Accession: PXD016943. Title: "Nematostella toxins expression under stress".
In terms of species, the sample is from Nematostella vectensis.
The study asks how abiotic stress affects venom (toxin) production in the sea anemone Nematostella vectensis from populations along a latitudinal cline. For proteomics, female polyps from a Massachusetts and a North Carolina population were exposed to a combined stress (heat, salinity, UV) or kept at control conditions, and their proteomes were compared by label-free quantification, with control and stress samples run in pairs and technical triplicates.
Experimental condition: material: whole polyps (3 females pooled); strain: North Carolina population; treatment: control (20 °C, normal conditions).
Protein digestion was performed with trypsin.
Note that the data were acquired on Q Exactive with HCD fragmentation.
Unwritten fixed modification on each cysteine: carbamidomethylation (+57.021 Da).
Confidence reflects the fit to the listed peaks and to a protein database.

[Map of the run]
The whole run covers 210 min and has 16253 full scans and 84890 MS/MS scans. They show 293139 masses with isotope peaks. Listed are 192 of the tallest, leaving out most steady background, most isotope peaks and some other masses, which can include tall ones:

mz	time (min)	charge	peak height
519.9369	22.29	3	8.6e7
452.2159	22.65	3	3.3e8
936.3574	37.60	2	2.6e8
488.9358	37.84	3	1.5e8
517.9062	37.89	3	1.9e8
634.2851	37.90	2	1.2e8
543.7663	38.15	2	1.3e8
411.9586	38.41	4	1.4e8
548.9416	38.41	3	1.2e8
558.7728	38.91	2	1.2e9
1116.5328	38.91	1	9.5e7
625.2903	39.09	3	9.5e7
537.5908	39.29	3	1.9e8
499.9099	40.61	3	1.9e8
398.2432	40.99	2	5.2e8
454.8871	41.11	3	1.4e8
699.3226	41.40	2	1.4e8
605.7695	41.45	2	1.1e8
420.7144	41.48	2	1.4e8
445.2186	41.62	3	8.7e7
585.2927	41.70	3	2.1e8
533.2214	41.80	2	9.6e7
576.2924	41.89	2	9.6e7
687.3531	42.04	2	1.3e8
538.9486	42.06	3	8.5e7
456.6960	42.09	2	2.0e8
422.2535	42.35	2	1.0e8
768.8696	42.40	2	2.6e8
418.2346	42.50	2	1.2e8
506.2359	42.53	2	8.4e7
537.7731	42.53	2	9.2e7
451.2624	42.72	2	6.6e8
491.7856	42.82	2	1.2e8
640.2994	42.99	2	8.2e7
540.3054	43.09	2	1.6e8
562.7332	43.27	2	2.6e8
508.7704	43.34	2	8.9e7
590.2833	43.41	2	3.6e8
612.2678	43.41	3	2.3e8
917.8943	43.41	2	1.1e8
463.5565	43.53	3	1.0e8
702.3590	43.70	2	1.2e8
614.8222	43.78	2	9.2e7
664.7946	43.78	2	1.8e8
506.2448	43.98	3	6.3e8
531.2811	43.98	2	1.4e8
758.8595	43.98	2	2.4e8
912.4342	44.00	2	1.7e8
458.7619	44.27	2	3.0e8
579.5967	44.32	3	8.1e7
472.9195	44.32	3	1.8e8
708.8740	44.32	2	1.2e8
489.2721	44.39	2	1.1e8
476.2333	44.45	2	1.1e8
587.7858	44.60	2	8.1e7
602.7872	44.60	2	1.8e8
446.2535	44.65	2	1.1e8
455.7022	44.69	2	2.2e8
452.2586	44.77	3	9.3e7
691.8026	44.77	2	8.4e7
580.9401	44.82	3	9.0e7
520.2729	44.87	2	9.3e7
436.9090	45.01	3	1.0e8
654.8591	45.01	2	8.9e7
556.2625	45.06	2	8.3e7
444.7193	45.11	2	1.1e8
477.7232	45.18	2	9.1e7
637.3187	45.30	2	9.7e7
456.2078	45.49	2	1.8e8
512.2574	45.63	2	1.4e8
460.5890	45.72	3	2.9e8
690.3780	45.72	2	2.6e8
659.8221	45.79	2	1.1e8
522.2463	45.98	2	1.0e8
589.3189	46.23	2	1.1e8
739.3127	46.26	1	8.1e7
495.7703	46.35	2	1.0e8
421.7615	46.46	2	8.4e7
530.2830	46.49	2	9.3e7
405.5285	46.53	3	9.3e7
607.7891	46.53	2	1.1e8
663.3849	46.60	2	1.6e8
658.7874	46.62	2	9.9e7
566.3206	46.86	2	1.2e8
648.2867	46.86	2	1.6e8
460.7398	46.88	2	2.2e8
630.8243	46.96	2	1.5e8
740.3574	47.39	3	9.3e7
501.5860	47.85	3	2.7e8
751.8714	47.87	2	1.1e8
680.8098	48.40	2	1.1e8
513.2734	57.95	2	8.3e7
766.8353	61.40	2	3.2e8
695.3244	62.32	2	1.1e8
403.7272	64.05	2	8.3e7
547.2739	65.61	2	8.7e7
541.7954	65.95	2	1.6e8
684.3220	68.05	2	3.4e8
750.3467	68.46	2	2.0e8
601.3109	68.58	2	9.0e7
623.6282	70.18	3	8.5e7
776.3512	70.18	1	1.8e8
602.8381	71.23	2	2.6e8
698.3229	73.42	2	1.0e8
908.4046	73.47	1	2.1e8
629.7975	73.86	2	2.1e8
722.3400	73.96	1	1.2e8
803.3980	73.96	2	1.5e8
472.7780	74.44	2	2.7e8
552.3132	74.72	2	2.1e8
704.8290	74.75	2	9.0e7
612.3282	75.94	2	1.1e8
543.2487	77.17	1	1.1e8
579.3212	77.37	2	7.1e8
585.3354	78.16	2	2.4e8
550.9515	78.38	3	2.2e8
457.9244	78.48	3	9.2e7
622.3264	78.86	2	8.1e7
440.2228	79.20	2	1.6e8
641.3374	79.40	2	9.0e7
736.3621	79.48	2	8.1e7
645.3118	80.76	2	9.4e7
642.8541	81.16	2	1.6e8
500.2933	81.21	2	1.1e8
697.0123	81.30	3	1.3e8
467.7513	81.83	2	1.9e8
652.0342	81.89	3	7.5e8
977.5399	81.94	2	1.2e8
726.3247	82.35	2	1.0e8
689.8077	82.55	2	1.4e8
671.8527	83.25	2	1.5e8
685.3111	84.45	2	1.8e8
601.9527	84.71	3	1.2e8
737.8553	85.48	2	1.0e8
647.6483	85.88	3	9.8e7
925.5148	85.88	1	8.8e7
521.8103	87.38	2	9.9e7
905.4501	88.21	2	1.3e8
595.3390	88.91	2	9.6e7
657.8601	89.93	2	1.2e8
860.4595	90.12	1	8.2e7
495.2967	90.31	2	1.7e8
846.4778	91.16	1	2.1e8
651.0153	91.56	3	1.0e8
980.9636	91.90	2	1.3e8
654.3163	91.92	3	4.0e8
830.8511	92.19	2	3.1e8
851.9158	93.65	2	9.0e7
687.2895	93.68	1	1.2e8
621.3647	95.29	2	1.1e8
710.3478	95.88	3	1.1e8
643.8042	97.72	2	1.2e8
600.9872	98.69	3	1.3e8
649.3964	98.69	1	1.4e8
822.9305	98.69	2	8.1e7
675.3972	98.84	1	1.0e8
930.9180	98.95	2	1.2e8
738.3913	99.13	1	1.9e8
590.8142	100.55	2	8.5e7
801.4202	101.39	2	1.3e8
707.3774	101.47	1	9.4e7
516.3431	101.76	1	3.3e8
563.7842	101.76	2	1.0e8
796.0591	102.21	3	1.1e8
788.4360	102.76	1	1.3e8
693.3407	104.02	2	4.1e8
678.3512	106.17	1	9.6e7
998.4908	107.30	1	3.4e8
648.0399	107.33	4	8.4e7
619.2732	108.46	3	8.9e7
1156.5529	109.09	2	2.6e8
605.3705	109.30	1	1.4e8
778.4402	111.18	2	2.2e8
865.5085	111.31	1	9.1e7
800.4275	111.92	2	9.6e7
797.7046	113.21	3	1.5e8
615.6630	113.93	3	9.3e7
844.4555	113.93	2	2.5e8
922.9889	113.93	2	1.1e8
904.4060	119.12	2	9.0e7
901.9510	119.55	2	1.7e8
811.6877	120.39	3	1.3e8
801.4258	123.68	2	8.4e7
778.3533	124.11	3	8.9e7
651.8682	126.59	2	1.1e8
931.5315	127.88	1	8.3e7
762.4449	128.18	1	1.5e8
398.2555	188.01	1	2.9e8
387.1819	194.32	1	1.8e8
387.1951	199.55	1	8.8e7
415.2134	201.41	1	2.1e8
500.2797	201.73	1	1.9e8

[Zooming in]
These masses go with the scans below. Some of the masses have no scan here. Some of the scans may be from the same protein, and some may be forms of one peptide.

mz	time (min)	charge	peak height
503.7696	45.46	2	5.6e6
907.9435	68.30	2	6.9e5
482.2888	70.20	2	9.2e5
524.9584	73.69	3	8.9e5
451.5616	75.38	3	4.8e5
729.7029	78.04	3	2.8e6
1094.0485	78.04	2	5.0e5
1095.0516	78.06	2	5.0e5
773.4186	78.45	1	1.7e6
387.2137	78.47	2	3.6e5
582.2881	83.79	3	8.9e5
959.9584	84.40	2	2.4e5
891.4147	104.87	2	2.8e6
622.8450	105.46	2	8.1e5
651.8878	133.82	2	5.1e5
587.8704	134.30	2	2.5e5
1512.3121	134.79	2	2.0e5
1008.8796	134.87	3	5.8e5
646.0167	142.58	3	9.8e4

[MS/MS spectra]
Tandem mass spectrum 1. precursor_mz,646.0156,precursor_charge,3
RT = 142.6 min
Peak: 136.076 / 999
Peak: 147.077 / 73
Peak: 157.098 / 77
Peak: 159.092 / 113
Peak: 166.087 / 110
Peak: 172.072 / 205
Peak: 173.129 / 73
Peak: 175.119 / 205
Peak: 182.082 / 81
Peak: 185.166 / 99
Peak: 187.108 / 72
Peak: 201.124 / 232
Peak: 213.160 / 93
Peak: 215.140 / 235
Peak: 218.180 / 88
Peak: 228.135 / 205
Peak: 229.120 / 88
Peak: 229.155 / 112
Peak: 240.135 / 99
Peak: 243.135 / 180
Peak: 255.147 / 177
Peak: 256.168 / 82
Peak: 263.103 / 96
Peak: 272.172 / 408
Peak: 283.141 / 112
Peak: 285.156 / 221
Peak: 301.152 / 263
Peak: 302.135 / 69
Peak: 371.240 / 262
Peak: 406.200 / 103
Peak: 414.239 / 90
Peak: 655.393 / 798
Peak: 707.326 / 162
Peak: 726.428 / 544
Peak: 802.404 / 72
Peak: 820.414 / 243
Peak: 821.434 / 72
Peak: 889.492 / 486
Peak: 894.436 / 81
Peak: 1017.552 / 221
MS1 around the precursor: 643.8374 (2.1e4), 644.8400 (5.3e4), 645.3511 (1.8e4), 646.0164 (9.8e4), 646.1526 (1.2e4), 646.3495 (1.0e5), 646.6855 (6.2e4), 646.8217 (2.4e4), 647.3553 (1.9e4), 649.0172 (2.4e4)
Identified fragments:
y1: 175.119
y2: 272.172
y3: 371.240
y6: 655.393
y7: 726.428
y8: 889.492
y9: 1017.552
b2: 187.108
b3: 302.135
b6: 707.326
b7: 820.414
y2-NH3: 255.147
b7-H2O: 802.404
internal-GN: 172.072
internal-LV-CO: 185.166
internal-DL-CO: 201.124
internal-LV: 213.160
internal-EL-CO: 215.140
internal-VQ: 228.135
internal-DL: 229.120
internal-EL: 243.135
internal-GNI: 285.156
internal-LYE: 406.200
immonium Y: 136.076
Best hit: VSDLYELVQYAGNIVPR [near certain]

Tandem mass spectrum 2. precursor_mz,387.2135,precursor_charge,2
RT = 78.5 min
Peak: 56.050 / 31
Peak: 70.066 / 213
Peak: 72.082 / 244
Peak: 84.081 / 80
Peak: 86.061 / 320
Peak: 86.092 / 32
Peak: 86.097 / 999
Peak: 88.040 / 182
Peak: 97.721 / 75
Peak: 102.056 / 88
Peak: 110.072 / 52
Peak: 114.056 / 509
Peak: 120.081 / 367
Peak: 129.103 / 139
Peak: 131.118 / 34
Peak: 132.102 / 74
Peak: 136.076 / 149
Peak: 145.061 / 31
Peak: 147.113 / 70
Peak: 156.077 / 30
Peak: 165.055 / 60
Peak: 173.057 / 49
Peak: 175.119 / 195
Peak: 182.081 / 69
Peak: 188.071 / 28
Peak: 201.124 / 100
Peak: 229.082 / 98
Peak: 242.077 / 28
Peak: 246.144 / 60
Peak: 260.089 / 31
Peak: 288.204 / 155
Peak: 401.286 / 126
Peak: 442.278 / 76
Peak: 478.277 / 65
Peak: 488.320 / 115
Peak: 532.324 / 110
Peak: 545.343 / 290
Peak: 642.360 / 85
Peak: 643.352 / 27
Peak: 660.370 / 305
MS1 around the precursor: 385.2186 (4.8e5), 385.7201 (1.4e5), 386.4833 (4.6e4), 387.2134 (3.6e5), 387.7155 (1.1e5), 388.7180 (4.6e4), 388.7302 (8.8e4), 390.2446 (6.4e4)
Identified fragments:
y1: 175.119
y2: 288.204
y3: 401.286
y4: 488.320
y5: 545.343
y6: 660.370
b1: 114.056
b2: 229.082
y6-H2O: 642.360
a1: 86.061
internal-GS: 145.061
internal-DG: 173.057
internal-SL: 201.124
internal-DGS-H2O: 242.077
internal-DGS: 260.089
immonium L/I: 86.097
immonium D: 88.040
Best hit: [Acetyl]-ADGSLLR [near certain]

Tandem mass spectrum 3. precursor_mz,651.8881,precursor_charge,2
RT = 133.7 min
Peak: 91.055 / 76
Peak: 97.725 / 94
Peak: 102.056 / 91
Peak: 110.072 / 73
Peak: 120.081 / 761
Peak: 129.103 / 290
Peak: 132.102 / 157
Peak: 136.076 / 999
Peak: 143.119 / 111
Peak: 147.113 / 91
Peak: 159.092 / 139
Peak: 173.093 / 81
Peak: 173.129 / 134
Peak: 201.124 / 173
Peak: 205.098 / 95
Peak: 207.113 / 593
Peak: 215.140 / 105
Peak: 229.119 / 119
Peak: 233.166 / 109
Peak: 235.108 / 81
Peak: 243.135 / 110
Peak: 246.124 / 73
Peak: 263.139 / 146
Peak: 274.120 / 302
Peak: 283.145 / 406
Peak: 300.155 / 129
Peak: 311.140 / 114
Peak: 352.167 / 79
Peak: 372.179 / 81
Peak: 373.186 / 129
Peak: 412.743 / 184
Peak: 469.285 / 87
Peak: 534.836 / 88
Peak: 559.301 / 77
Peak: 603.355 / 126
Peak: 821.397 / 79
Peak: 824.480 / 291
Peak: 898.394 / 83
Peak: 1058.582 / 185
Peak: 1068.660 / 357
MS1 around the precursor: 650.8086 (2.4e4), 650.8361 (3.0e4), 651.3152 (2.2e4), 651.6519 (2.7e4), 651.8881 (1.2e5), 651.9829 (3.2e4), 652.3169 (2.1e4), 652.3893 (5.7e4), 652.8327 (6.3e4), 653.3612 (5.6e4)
Identified fragments:
y1: 132.102
y6: 603.355
y10: 1068.660
y10^2+: 534.836
b2: 235.108
b10: 1058.582
a2: 207.113
immonium F: 120.081
Best hit: SFPIRVPGFGLL [toss-up]

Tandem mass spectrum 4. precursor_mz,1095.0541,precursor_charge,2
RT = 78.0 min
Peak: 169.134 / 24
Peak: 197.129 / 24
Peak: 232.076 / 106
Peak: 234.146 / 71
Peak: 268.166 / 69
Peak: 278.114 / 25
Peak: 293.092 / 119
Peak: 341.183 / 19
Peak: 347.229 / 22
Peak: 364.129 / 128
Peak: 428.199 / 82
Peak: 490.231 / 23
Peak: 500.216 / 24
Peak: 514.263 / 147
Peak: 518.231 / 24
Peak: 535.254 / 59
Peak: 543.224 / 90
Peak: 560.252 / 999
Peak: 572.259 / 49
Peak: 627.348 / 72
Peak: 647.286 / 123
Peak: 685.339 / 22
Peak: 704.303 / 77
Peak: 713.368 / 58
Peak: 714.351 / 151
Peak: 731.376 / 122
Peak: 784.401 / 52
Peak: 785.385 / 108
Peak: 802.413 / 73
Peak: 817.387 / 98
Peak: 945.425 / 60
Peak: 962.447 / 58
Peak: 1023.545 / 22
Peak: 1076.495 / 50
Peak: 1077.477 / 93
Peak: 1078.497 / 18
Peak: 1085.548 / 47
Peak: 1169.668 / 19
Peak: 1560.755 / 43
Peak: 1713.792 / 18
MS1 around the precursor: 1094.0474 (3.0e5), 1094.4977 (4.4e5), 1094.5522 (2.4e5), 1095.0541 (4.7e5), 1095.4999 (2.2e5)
Identified fragments:
y2: 234.146
y3: 347.229
y14: 1560.755
b4: 514.263
b5: 627.348
b9: 1023.545
y7-NH3: 817.387
Best hit: IREDLPGLESNEETEQISK as its M+2 isotope [very likely]

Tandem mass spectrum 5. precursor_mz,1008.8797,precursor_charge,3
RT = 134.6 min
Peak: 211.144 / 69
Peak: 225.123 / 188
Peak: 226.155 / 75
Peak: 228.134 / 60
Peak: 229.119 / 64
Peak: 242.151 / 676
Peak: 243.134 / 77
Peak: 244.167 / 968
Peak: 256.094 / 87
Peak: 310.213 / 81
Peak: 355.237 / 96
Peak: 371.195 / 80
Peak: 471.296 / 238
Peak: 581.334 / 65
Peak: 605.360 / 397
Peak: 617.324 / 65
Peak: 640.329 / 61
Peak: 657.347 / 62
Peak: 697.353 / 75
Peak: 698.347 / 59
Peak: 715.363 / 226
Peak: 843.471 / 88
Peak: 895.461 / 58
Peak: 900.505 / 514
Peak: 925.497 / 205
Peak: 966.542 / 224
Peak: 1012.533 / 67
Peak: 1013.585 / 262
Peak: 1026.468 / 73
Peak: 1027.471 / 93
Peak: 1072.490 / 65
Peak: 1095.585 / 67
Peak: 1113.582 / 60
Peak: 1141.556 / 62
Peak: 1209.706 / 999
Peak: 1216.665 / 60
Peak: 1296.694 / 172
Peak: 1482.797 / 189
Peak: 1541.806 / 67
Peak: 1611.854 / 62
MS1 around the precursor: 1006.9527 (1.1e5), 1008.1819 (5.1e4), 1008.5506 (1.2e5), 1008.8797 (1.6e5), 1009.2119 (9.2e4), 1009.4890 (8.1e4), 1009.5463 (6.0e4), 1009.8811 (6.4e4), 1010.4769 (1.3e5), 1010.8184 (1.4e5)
Identified fragments:
y2: 244.167
y4: 471.296
y7: 843.471
y8: 900.505
y9: 1013.585
y11: 1209.706
y11^2+: 605.360
y14: 1482.797
y15: 1611.854
b2: 242.151
b3: 355.237
b7: 715.363
b9: 925.497
b10: 1012.533
b11: 1113.582
b15: 1541.806
y2-H2O: 226.155
b2-NH3: 225.123
b7-H2O: 697.353
b7-NH3: 698.347
b11-H2O: 1095.585
b13-NH3: 1296.694
internal-PI: 211.144
internal-NI: 228.134
internal-VE: 229.119
internal-PVL: 310.213
Best hit: LQISGSEPISTLSVEGSEPVLGCLVNIPK as its M+1 isotope [near certain]

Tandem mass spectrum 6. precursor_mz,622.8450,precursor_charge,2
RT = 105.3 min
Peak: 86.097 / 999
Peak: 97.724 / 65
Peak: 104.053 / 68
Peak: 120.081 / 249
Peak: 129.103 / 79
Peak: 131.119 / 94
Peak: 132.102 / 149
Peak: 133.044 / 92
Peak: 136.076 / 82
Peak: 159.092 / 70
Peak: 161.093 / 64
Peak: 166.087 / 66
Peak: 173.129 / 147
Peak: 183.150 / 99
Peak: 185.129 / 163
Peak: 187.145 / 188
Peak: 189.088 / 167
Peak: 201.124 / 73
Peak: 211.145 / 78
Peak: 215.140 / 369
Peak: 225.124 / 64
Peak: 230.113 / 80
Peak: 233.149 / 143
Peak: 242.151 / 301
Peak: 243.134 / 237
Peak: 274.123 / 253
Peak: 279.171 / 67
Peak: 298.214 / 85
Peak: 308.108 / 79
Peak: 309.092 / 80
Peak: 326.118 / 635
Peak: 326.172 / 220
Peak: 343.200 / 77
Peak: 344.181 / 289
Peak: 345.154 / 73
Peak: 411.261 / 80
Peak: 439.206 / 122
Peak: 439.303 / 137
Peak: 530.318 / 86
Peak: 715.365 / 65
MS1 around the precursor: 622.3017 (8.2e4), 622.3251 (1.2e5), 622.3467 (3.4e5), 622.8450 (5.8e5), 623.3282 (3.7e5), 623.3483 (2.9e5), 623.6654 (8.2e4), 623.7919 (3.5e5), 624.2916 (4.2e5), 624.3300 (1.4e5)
Identified fragments:
y1: 132.102
y2: 233.149
y5: 530.318
b2: 242.151
b7: 715.365
y2-H2O: 215.140
b2-NH3: 225.124
immonium L/I: 86.097
Best hit: LQISGSEPISTL [likely]

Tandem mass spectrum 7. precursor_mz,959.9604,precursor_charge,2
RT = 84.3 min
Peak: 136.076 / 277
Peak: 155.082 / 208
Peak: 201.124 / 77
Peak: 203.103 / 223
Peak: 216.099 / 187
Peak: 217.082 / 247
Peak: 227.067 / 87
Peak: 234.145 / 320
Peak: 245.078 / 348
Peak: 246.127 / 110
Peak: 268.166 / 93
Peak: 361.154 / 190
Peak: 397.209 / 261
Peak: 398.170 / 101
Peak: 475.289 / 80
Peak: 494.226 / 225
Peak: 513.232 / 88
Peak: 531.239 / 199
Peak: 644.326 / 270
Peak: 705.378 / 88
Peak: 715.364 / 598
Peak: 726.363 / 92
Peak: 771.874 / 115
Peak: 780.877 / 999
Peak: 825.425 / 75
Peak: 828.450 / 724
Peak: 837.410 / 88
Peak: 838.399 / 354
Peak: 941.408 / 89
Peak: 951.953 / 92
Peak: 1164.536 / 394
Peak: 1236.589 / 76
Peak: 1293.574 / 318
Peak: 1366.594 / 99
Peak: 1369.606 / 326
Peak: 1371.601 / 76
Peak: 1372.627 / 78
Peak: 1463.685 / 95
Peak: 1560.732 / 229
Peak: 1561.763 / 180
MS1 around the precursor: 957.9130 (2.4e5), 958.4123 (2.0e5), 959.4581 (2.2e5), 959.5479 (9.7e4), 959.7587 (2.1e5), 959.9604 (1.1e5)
Identified fragments:
y2: 234.145
y4: 475.289
y6: 705.378
y10: 1164.536
y11: 1293.574
y13: 1463.685
y14: 1560.732
y14^2+: 780.877
y15^2+: 837.410
b2: 245.078
y14-H2O^2+: 771.874
b2-H2O: 227.067
b5-H2O: 494.226
a2: 217.082
internal-PG: 155.082
internal-IS: 201.124
internal-LPG: 268.166
internal-PGLE: 397.209
Best hit: EDLPGLESNEETEQISK as its M+1 isotope [near certain]

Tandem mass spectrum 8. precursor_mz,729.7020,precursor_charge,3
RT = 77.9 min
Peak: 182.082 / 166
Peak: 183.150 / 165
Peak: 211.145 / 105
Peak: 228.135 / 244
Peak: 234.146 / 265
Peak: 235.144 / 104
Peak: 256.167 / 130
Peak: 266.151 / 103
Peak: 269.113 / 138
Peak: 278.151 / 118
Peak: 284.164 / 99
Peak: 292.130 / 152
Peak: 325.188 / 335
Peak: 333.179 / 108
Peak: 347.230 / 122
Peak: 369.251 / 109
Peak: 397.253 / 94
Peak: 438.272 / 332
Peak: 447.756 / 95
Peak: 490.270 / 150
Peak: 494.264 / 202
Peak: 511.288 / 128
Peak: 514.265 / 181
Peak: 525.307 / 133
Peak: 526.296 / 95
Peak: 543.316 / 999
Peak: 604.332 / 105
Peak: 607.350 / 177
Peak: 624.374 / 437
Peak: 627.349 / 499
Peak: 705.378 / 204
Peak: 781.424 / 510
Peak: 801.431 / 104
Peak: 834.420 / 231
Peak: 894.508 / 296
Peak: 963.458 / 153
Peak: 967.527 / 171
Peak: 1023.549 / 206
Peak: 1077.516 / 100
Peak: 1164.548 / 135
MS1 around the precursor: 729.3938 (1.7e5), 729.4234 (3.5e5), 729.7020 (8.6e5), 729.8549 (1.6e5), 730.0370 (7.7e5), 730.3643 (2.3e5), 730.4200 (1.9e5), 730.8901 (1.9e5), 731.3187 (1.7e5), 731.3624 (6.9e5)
Identified fragments:
y2: 234.146
y3: 347.230
y5: 604.332
y6: 705.378
y7: 834.420
y8: 963.458
y9: 1077.516
y10: 1164.548
b4: 514.265
b5: 627.349
b7: 781.424
b8: 894.508
b8^2+: 447.756
b9: 1023.549
Best hit: IREDLPGLESNEETEQISK [near certain]

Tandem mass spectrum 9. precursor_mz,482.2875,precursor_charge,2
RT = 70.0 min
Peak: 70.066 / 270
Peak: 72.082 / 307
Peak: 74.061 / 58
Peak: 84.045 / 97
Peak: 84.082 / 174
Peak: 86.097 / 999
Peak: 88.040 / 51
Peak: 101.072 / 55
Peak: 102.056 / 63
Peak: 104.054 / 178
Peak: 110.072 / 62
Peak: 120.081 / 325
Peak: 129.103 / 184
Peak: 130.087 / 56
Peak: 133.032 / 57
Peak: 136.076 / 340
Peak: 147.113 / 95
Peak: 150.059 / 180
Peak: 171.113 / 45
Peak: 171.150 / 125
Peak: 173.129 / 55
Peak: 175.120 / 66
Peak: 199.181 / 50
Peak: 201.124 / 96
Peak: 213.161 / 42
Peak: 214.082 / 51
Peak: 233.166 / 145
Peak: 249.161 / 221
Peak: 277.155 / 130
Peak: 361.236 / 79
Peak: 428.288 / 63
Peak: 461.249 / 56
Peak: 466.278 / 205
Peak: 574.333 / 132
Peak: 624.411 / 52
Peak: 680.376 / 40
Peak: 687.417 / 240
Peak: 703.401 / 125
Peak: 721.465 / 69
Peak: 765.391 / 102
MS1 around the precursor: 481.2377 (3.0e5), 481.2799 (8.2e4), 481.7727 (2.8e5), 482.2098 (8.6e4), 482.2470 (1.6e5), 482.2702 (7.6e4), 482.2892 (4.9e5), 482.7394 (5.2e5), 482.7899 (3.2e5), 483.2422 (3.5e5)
Identified fragments:
y1: 175.120
y4: 461.249
y5: 574.333
y6: 687.417
b2: 277.155
a2: 249.161
immonium T: 74.061
immonium L/I: 86.097
immonium Y: 136.076
Best hit: YLILNTAR [likely]

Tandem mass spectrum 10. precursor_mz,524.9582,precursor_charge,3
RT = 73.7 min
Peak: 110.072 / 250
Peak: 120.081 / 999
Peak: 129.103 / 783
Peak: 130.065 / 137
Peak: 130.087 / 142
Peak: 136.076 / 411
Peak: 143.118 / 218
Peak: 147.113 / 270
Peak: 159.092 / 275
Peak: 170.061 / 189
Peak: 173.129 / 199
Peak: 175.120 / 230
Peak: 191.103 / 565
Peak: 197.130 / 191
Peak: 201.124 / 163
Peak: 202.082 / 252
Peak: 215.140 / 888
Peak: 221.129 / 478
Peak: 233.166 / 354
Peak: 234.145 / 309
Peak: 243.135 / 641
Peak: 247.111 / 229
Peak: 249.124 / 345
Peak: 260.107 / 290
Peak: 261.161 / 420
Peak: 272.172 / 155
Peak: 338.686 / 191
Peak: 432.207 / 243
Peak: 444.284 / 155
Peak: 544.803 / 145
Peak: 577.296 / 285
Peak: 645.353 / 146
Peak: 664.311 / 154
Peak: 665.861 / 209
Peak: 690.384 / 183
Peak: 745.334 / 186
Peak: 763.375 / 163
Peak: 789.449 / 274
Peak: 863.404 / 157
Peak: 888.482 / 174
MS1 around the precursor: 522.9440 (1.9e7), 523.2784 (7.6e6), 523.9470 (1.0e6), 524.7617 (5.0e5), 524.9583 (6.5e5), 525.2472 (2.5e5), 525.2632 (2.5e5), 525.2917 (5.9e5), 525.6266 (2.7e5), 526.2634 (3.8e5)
Identified fragments:
y1: 147.113
y2: 234.145
y4: 444.284
y6: 645.353
y8: 888.482
y10^2+: 544.803
y12^2+: 665.861
b2: 243.135
y1-H2O: 129.103
y1-NH3: 130.087
a2: 215.140
Best hit: LEIESIDKSNPISK [near certain]

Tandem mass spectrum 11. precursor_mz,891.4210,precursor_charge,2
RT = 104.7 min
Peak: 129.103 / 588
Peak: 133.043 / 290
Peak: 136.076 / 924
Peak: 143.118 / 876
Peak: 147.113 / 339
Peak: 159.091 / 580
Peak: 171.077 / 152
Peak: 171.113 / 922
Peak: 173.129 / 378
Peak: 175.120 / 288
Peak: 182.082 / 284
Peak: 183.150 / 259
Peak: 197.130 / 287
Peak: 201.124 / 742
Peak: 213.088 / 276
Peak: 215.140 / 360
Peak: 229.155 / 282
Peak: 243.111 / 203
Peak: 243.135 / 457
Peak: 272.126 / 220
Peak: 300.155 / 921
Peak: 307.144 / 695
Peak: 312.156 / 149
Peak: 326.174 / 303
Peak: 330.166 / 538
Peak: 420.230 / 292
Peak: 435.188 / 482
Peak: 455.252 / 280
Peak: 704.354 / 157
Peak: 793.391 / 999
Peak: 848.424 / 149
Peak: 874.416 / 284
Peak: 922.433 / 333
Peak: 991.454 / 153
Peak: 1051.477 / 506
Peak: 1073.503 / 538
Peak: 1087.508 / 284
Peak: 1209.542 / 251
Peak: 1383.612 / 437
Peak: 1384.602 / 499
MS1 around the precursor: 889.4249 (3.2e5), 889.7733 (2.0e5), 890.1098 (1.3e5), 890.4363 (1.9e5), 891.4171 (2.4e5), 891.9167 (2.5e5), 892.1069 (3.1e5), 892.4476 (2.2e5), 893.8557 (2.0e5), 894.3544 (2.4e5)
Identified fragments:
y1: 147.113
y2: 307.144
y3: 420.230
y6: 793.391
y7: 922.433
y8: 1051.477
b2: 171.113
b3: 300.155
y1-H2O: 129.103
a2: 143.118
immonium C(cam): 133.043
Best hit: GIEVSNMEEPFEICK [very likely]

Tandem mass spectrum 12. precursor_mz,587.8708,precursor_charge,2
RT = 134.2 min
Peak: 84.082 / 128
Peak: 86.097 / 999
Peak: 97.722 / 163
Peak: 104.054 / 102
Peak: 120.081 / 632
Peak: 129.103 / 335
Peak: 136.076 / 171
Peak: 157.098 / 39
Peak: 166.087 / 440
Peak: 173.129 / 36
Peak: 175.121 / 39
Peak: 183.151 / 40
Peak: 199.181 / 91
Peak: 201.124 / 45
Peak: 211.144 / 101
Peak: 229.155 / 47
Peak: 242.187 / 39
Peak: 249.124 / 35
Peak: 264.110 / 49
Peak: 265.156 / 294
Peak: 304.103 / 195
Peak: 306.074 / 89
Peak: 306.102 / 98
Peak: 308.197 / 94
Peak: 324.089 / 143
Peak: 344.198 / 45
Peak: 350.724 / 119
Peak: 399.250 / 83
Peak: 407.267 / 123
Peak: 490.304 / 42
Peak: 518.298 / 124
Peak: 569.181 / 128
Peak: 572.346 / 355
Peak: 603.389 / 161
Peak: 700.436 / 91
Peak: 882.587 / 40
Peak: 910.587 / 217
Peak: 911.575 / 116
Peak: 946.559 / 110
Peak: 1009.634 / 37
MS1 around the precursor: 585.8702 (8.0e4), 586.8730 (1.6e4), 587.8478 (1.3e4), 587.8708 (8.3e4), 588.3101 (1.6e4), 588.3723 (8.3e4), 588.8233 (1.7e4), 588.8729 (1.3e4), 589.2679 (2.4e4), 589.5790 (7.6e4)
Identified fragments:
y1: 166.087
y2: 265.156
y5: 572.346
b2: 242.187
b4: 490.304
b5: 603.389
b6: 700.436
b6^2+: 350.724
b7^2+: 399.250
b8: 910.587
a8: 882.587
internal-LP-CO: 183.151
internal-LP: 211.144
internal-FT: 249.124
internal-LPP: 308.197
internal-PPIV: 407.267
immonium K-NH3: 84.082
immonium L/I: 86.097
immonium F: 120.081
Best hit: IKFTLPPIVF [near certain]

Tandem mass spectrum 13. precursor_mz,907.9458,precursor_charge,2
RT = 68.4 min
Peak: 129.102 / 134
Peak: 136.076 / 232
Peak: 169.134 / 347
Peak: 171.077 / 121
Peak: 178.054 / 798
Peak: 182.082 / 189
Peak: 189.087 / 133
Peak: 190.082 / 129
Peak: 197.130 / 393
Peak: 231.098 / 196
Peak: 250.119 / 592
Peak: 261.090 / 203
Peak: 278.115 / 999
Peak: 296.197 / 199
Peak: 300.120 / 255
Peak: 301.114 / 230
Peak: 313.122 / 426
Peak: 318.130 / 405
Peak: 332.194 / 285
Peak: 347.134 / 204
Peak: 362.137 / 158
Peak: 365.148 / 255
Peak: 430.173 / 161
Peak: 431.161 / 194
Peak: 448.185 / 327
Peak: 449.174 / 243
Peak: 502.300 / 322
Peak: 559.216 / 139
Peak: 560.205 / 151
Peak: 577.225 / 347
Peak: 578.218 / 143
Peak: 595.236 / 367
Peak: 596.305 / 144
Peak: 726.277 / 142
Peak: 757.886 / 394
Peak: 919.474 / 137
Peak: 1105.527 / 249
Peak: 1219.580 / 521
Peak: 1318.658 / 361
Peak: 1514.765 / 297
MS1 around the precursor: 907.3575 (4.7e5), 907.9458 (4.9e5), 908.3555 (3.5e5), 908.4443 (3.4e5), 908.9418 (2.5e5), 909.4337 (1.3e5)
Identified fragments:
y3: 332.194
y5: 502.300
y9: 919.474
y11: 1105.527
y12: 1219.580
y13: 1318.658
y15: 1514.765
y15^2+: 757.886
b3: 301.114
b6: 596.305
y1-H2O: 129.102
internal-PVV: 296.197
Best hit: DGQPVVNGECTGVGIGQK [very likely]

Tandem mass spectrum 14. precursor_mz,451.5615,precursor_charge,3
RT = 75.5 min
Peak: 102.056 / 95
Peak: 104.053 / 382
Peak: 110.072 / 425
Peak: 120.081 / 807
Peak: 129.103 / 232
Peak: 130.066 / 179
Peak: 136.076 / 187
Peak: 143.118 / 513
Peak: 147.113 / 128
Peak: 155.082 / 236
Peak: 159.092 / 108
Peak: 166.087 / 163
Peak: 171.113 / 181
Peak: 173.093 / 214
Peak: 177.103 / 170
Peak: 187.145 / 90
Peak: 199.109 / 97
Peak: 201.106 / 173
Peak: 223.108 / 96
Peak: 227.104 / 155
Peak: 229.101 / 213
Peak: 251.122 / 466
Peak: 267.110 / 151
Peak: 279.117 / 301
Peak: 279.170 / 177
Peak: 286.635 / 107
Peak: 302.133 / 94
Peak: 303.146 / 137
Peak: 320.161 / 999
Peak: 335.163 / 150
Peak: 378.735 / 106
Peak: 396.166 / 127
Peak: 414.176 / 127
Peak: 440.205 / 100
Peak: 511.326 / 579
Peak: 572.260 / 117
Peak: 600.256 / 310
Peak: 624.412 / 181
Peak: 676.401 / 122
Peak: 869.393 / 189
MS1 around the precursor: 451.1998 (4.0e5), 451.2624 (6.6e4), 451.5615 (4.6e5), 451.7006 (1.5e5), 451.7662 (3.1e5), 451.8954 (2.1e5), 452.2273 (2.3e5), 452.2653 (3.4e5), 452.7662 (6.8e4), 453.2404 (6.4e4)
Identified fragments:
y1: 166.087
y2: 303.146
y3: 440.205
y7: 869.393
a1: 102.056
a2: 173.093
immonium H: 110.072
immonium F: 120.081
Best hit: EALGIDSNIHHF [likely]

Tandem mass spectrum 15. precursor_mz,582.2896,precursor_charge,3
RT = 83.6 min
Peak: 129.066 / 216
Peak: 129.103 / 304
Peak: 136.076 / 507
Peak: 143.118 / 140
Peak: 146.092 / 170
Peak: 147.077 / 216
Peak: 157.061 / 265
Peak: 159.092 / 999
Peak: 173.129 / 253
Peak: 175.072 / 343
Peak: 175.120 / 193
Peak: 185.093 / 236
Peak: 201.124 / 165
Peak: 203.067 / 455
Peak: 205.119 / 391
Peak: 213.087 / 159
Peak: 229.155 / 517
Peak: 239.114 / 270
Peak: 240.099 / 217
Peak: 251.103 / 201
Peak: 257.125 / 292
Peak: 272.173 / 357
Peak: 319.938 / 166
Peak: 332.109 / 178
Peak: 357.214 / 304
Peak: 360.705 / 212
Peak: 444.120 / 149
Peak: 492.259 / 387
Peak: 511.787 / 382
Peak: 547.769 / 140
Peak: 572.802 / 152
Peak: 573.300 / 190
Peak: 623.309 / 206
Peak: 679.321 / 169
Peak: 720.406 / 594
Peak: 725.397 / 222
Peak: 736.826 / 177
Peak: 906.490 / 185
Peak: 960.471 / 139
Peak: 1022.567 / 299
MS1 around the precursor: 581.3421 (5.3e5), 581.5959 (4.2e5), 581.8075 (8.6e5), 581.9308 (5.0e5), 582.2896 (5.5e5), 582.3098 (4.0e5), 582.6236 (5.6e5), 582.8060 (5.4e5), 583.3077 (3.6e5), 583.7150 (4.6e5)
Identified fragments:
y6: 725.397
y9: 1022.567
y9^2+: 511.787
b2: 203.067
b3: 332.109
y1-H2O: 129.103
a2: 175.072
immonium Y: 136.076
Best hit: SDELDYPSIAQLHEK [very likely]

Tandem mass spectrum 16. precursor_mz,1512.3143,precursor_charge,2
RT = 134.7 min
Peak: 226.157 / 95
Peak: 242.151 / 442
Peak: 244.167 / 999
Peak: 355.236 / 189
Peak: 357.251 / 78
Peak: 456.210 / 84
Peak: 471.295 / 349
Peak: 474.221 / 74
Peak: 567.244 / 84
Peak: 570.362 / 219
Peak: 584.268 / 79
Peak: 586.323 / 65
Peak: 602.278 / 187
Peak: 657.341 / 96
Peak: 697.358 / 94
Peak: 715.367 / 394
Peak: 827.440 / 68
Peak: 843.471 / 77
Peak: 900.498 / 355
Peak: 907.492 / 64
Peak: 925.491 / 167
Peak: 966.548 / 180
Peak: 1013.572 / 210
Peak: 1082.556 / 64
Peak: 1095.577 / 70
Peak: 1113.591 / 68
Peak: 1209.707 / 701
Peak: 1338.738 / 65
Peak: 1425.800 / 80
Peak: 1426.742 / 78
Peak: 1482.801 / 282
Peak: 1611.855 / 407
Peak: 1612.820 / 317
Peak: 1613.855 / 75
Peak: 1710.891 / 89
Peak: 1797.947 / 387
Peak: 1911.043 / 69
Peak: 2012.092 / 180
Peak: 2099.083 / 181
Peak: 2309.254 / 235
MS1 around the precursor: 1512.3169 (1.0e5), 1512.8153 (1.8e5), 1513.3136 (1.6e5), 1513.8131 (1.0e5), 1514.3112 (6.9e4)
Identified fragments:
y2: 244.167
y3: 357.251
y4: 471.295
y5: 570.362
y7: 843.471
y8: 900.498
y9: 1013.572
y11: 1209.707
y12: 1338.738
y13: 1425.800
y14: 1482.801
y15: 1611.855
y16: 1710.891
y17: 1797.947
y18: 1911.043
y19: 2012.092
y20: 2099.083
y22: 2309.254
b2: 242.151
b3: 355.236
b6: 586.323
b7: 715.367
b9: 925.491
b11: 1113.591
y2-H2O: 226.157
b7-H2O: 697.358
b9-H2O: 907.492
b11-H2O: 1095.577
Best hit: LQISGSEPISTLSVEGSEPVLGCLVNIPK [near certain]

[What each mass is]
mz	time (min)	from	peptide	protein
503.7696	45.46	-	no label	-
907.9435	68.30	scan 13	DGQPVVNGECTGVGIGQK	Integrin beta (A7RRW0)
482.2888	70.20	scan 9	YLILNTAR (uncertain)	Vacuolar protein sorting-associated protein 35 (A7RRD4), if the peptide is right
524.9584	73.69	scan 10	LEIESIDKSNPISK	Vacuolar protein sorting-associated protein 35 (A7RRD4)
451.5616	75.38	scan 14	EALGIDSNIHHF (uncertain)	Death domain-containing protein (A7RFT1), if the peptide is right
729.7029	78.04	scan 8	IREDLPGLESNEETEQISK	Vacuolar protein sorting-associated protein 35 (A7RRD4)
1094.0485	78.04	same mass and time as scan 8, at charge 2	IREDLPGLESNEETEQISK	Vacuolar protein sorting-associated protein 35 (A7RRD4)
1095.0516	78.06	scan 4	IREDLPGLESNEETEQISK as its M+2 isotope	Vacuolar protein sorting-associated protein 35 (A7RRD4)
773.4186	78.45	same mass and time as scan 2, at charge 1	[Acetyl]-ADGSLLR	Death domain-containing protein (A7RFT1)
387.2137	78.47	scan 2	[Acetyl]-ADGSLLR	Death domain-containing protein (A7RFT1)
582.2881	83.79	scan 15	SDELDYPSIAQLHEK	Integrin beta (A7RRW0)
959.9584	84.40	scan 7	EDLPGLESNEETEQISK as its M+1 isotope	Vacuolar protein sorting-associated protein 35 (A7RRD4)
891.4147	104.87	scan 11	GIEVSNMEEPFEICK	Death domain-containing protein (A7RFT1)
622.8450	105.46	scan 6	LQISGSEPISTL (uncertain)	Death domain-containing protein (A7RFT1), if the peptide is right
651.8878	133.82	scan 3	SFPIRVPGFGLL (only a guess)	Integrin beta (A7RRW0), if the peptide is right
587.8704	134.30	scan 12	IKFTLPPIVF	Vacuolar protein sorting-associated protein 35 (A7RRD4)
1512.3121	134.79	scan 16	LQISGSEPISTLSVEGSEPVLGCLVNIPK	Death domain-containing protein (A7RFT1)
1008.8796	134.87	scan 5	LQISGSEPISTLSVEGSEPVLGCLVNIPK as its M+1 isotope	Death domain-containing protein (A7RFT1)
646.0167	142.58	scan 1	VSDLYELVQYAGNIVPR	Vacuolar protein sorting-associated protein 35 (A7RRD4)

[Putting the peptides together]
- Scans 1, 4, 7, 8, 10 and 12: 5 peptides of Vacuolar protein sorting-associated protein 35 (NEMVEDRAFT_v1g161846, A7RRD4). These scans cover residues 62-78, 355-368, 497-506 and 722-740 of its 768 residues. Scan 9 may belong here too.
- Scans 2, 5, 11 and 16: 3 peptides of Death domain-containing protein (NEMVEDRAFT_v1g237924, A7RFT1). These scans cover residues 2-8, 14-42 and 134-148 of its 634 residues. Scans 6 and 14 may belong here too.
- Scans 13 and 15: 2 peptides of Integrin beta (NEMVEDRAFT_v1g91193, A7RRW0). These scans cover residues 263-277 and 356-373 of its 757 residues. Scan 3 may belong here too.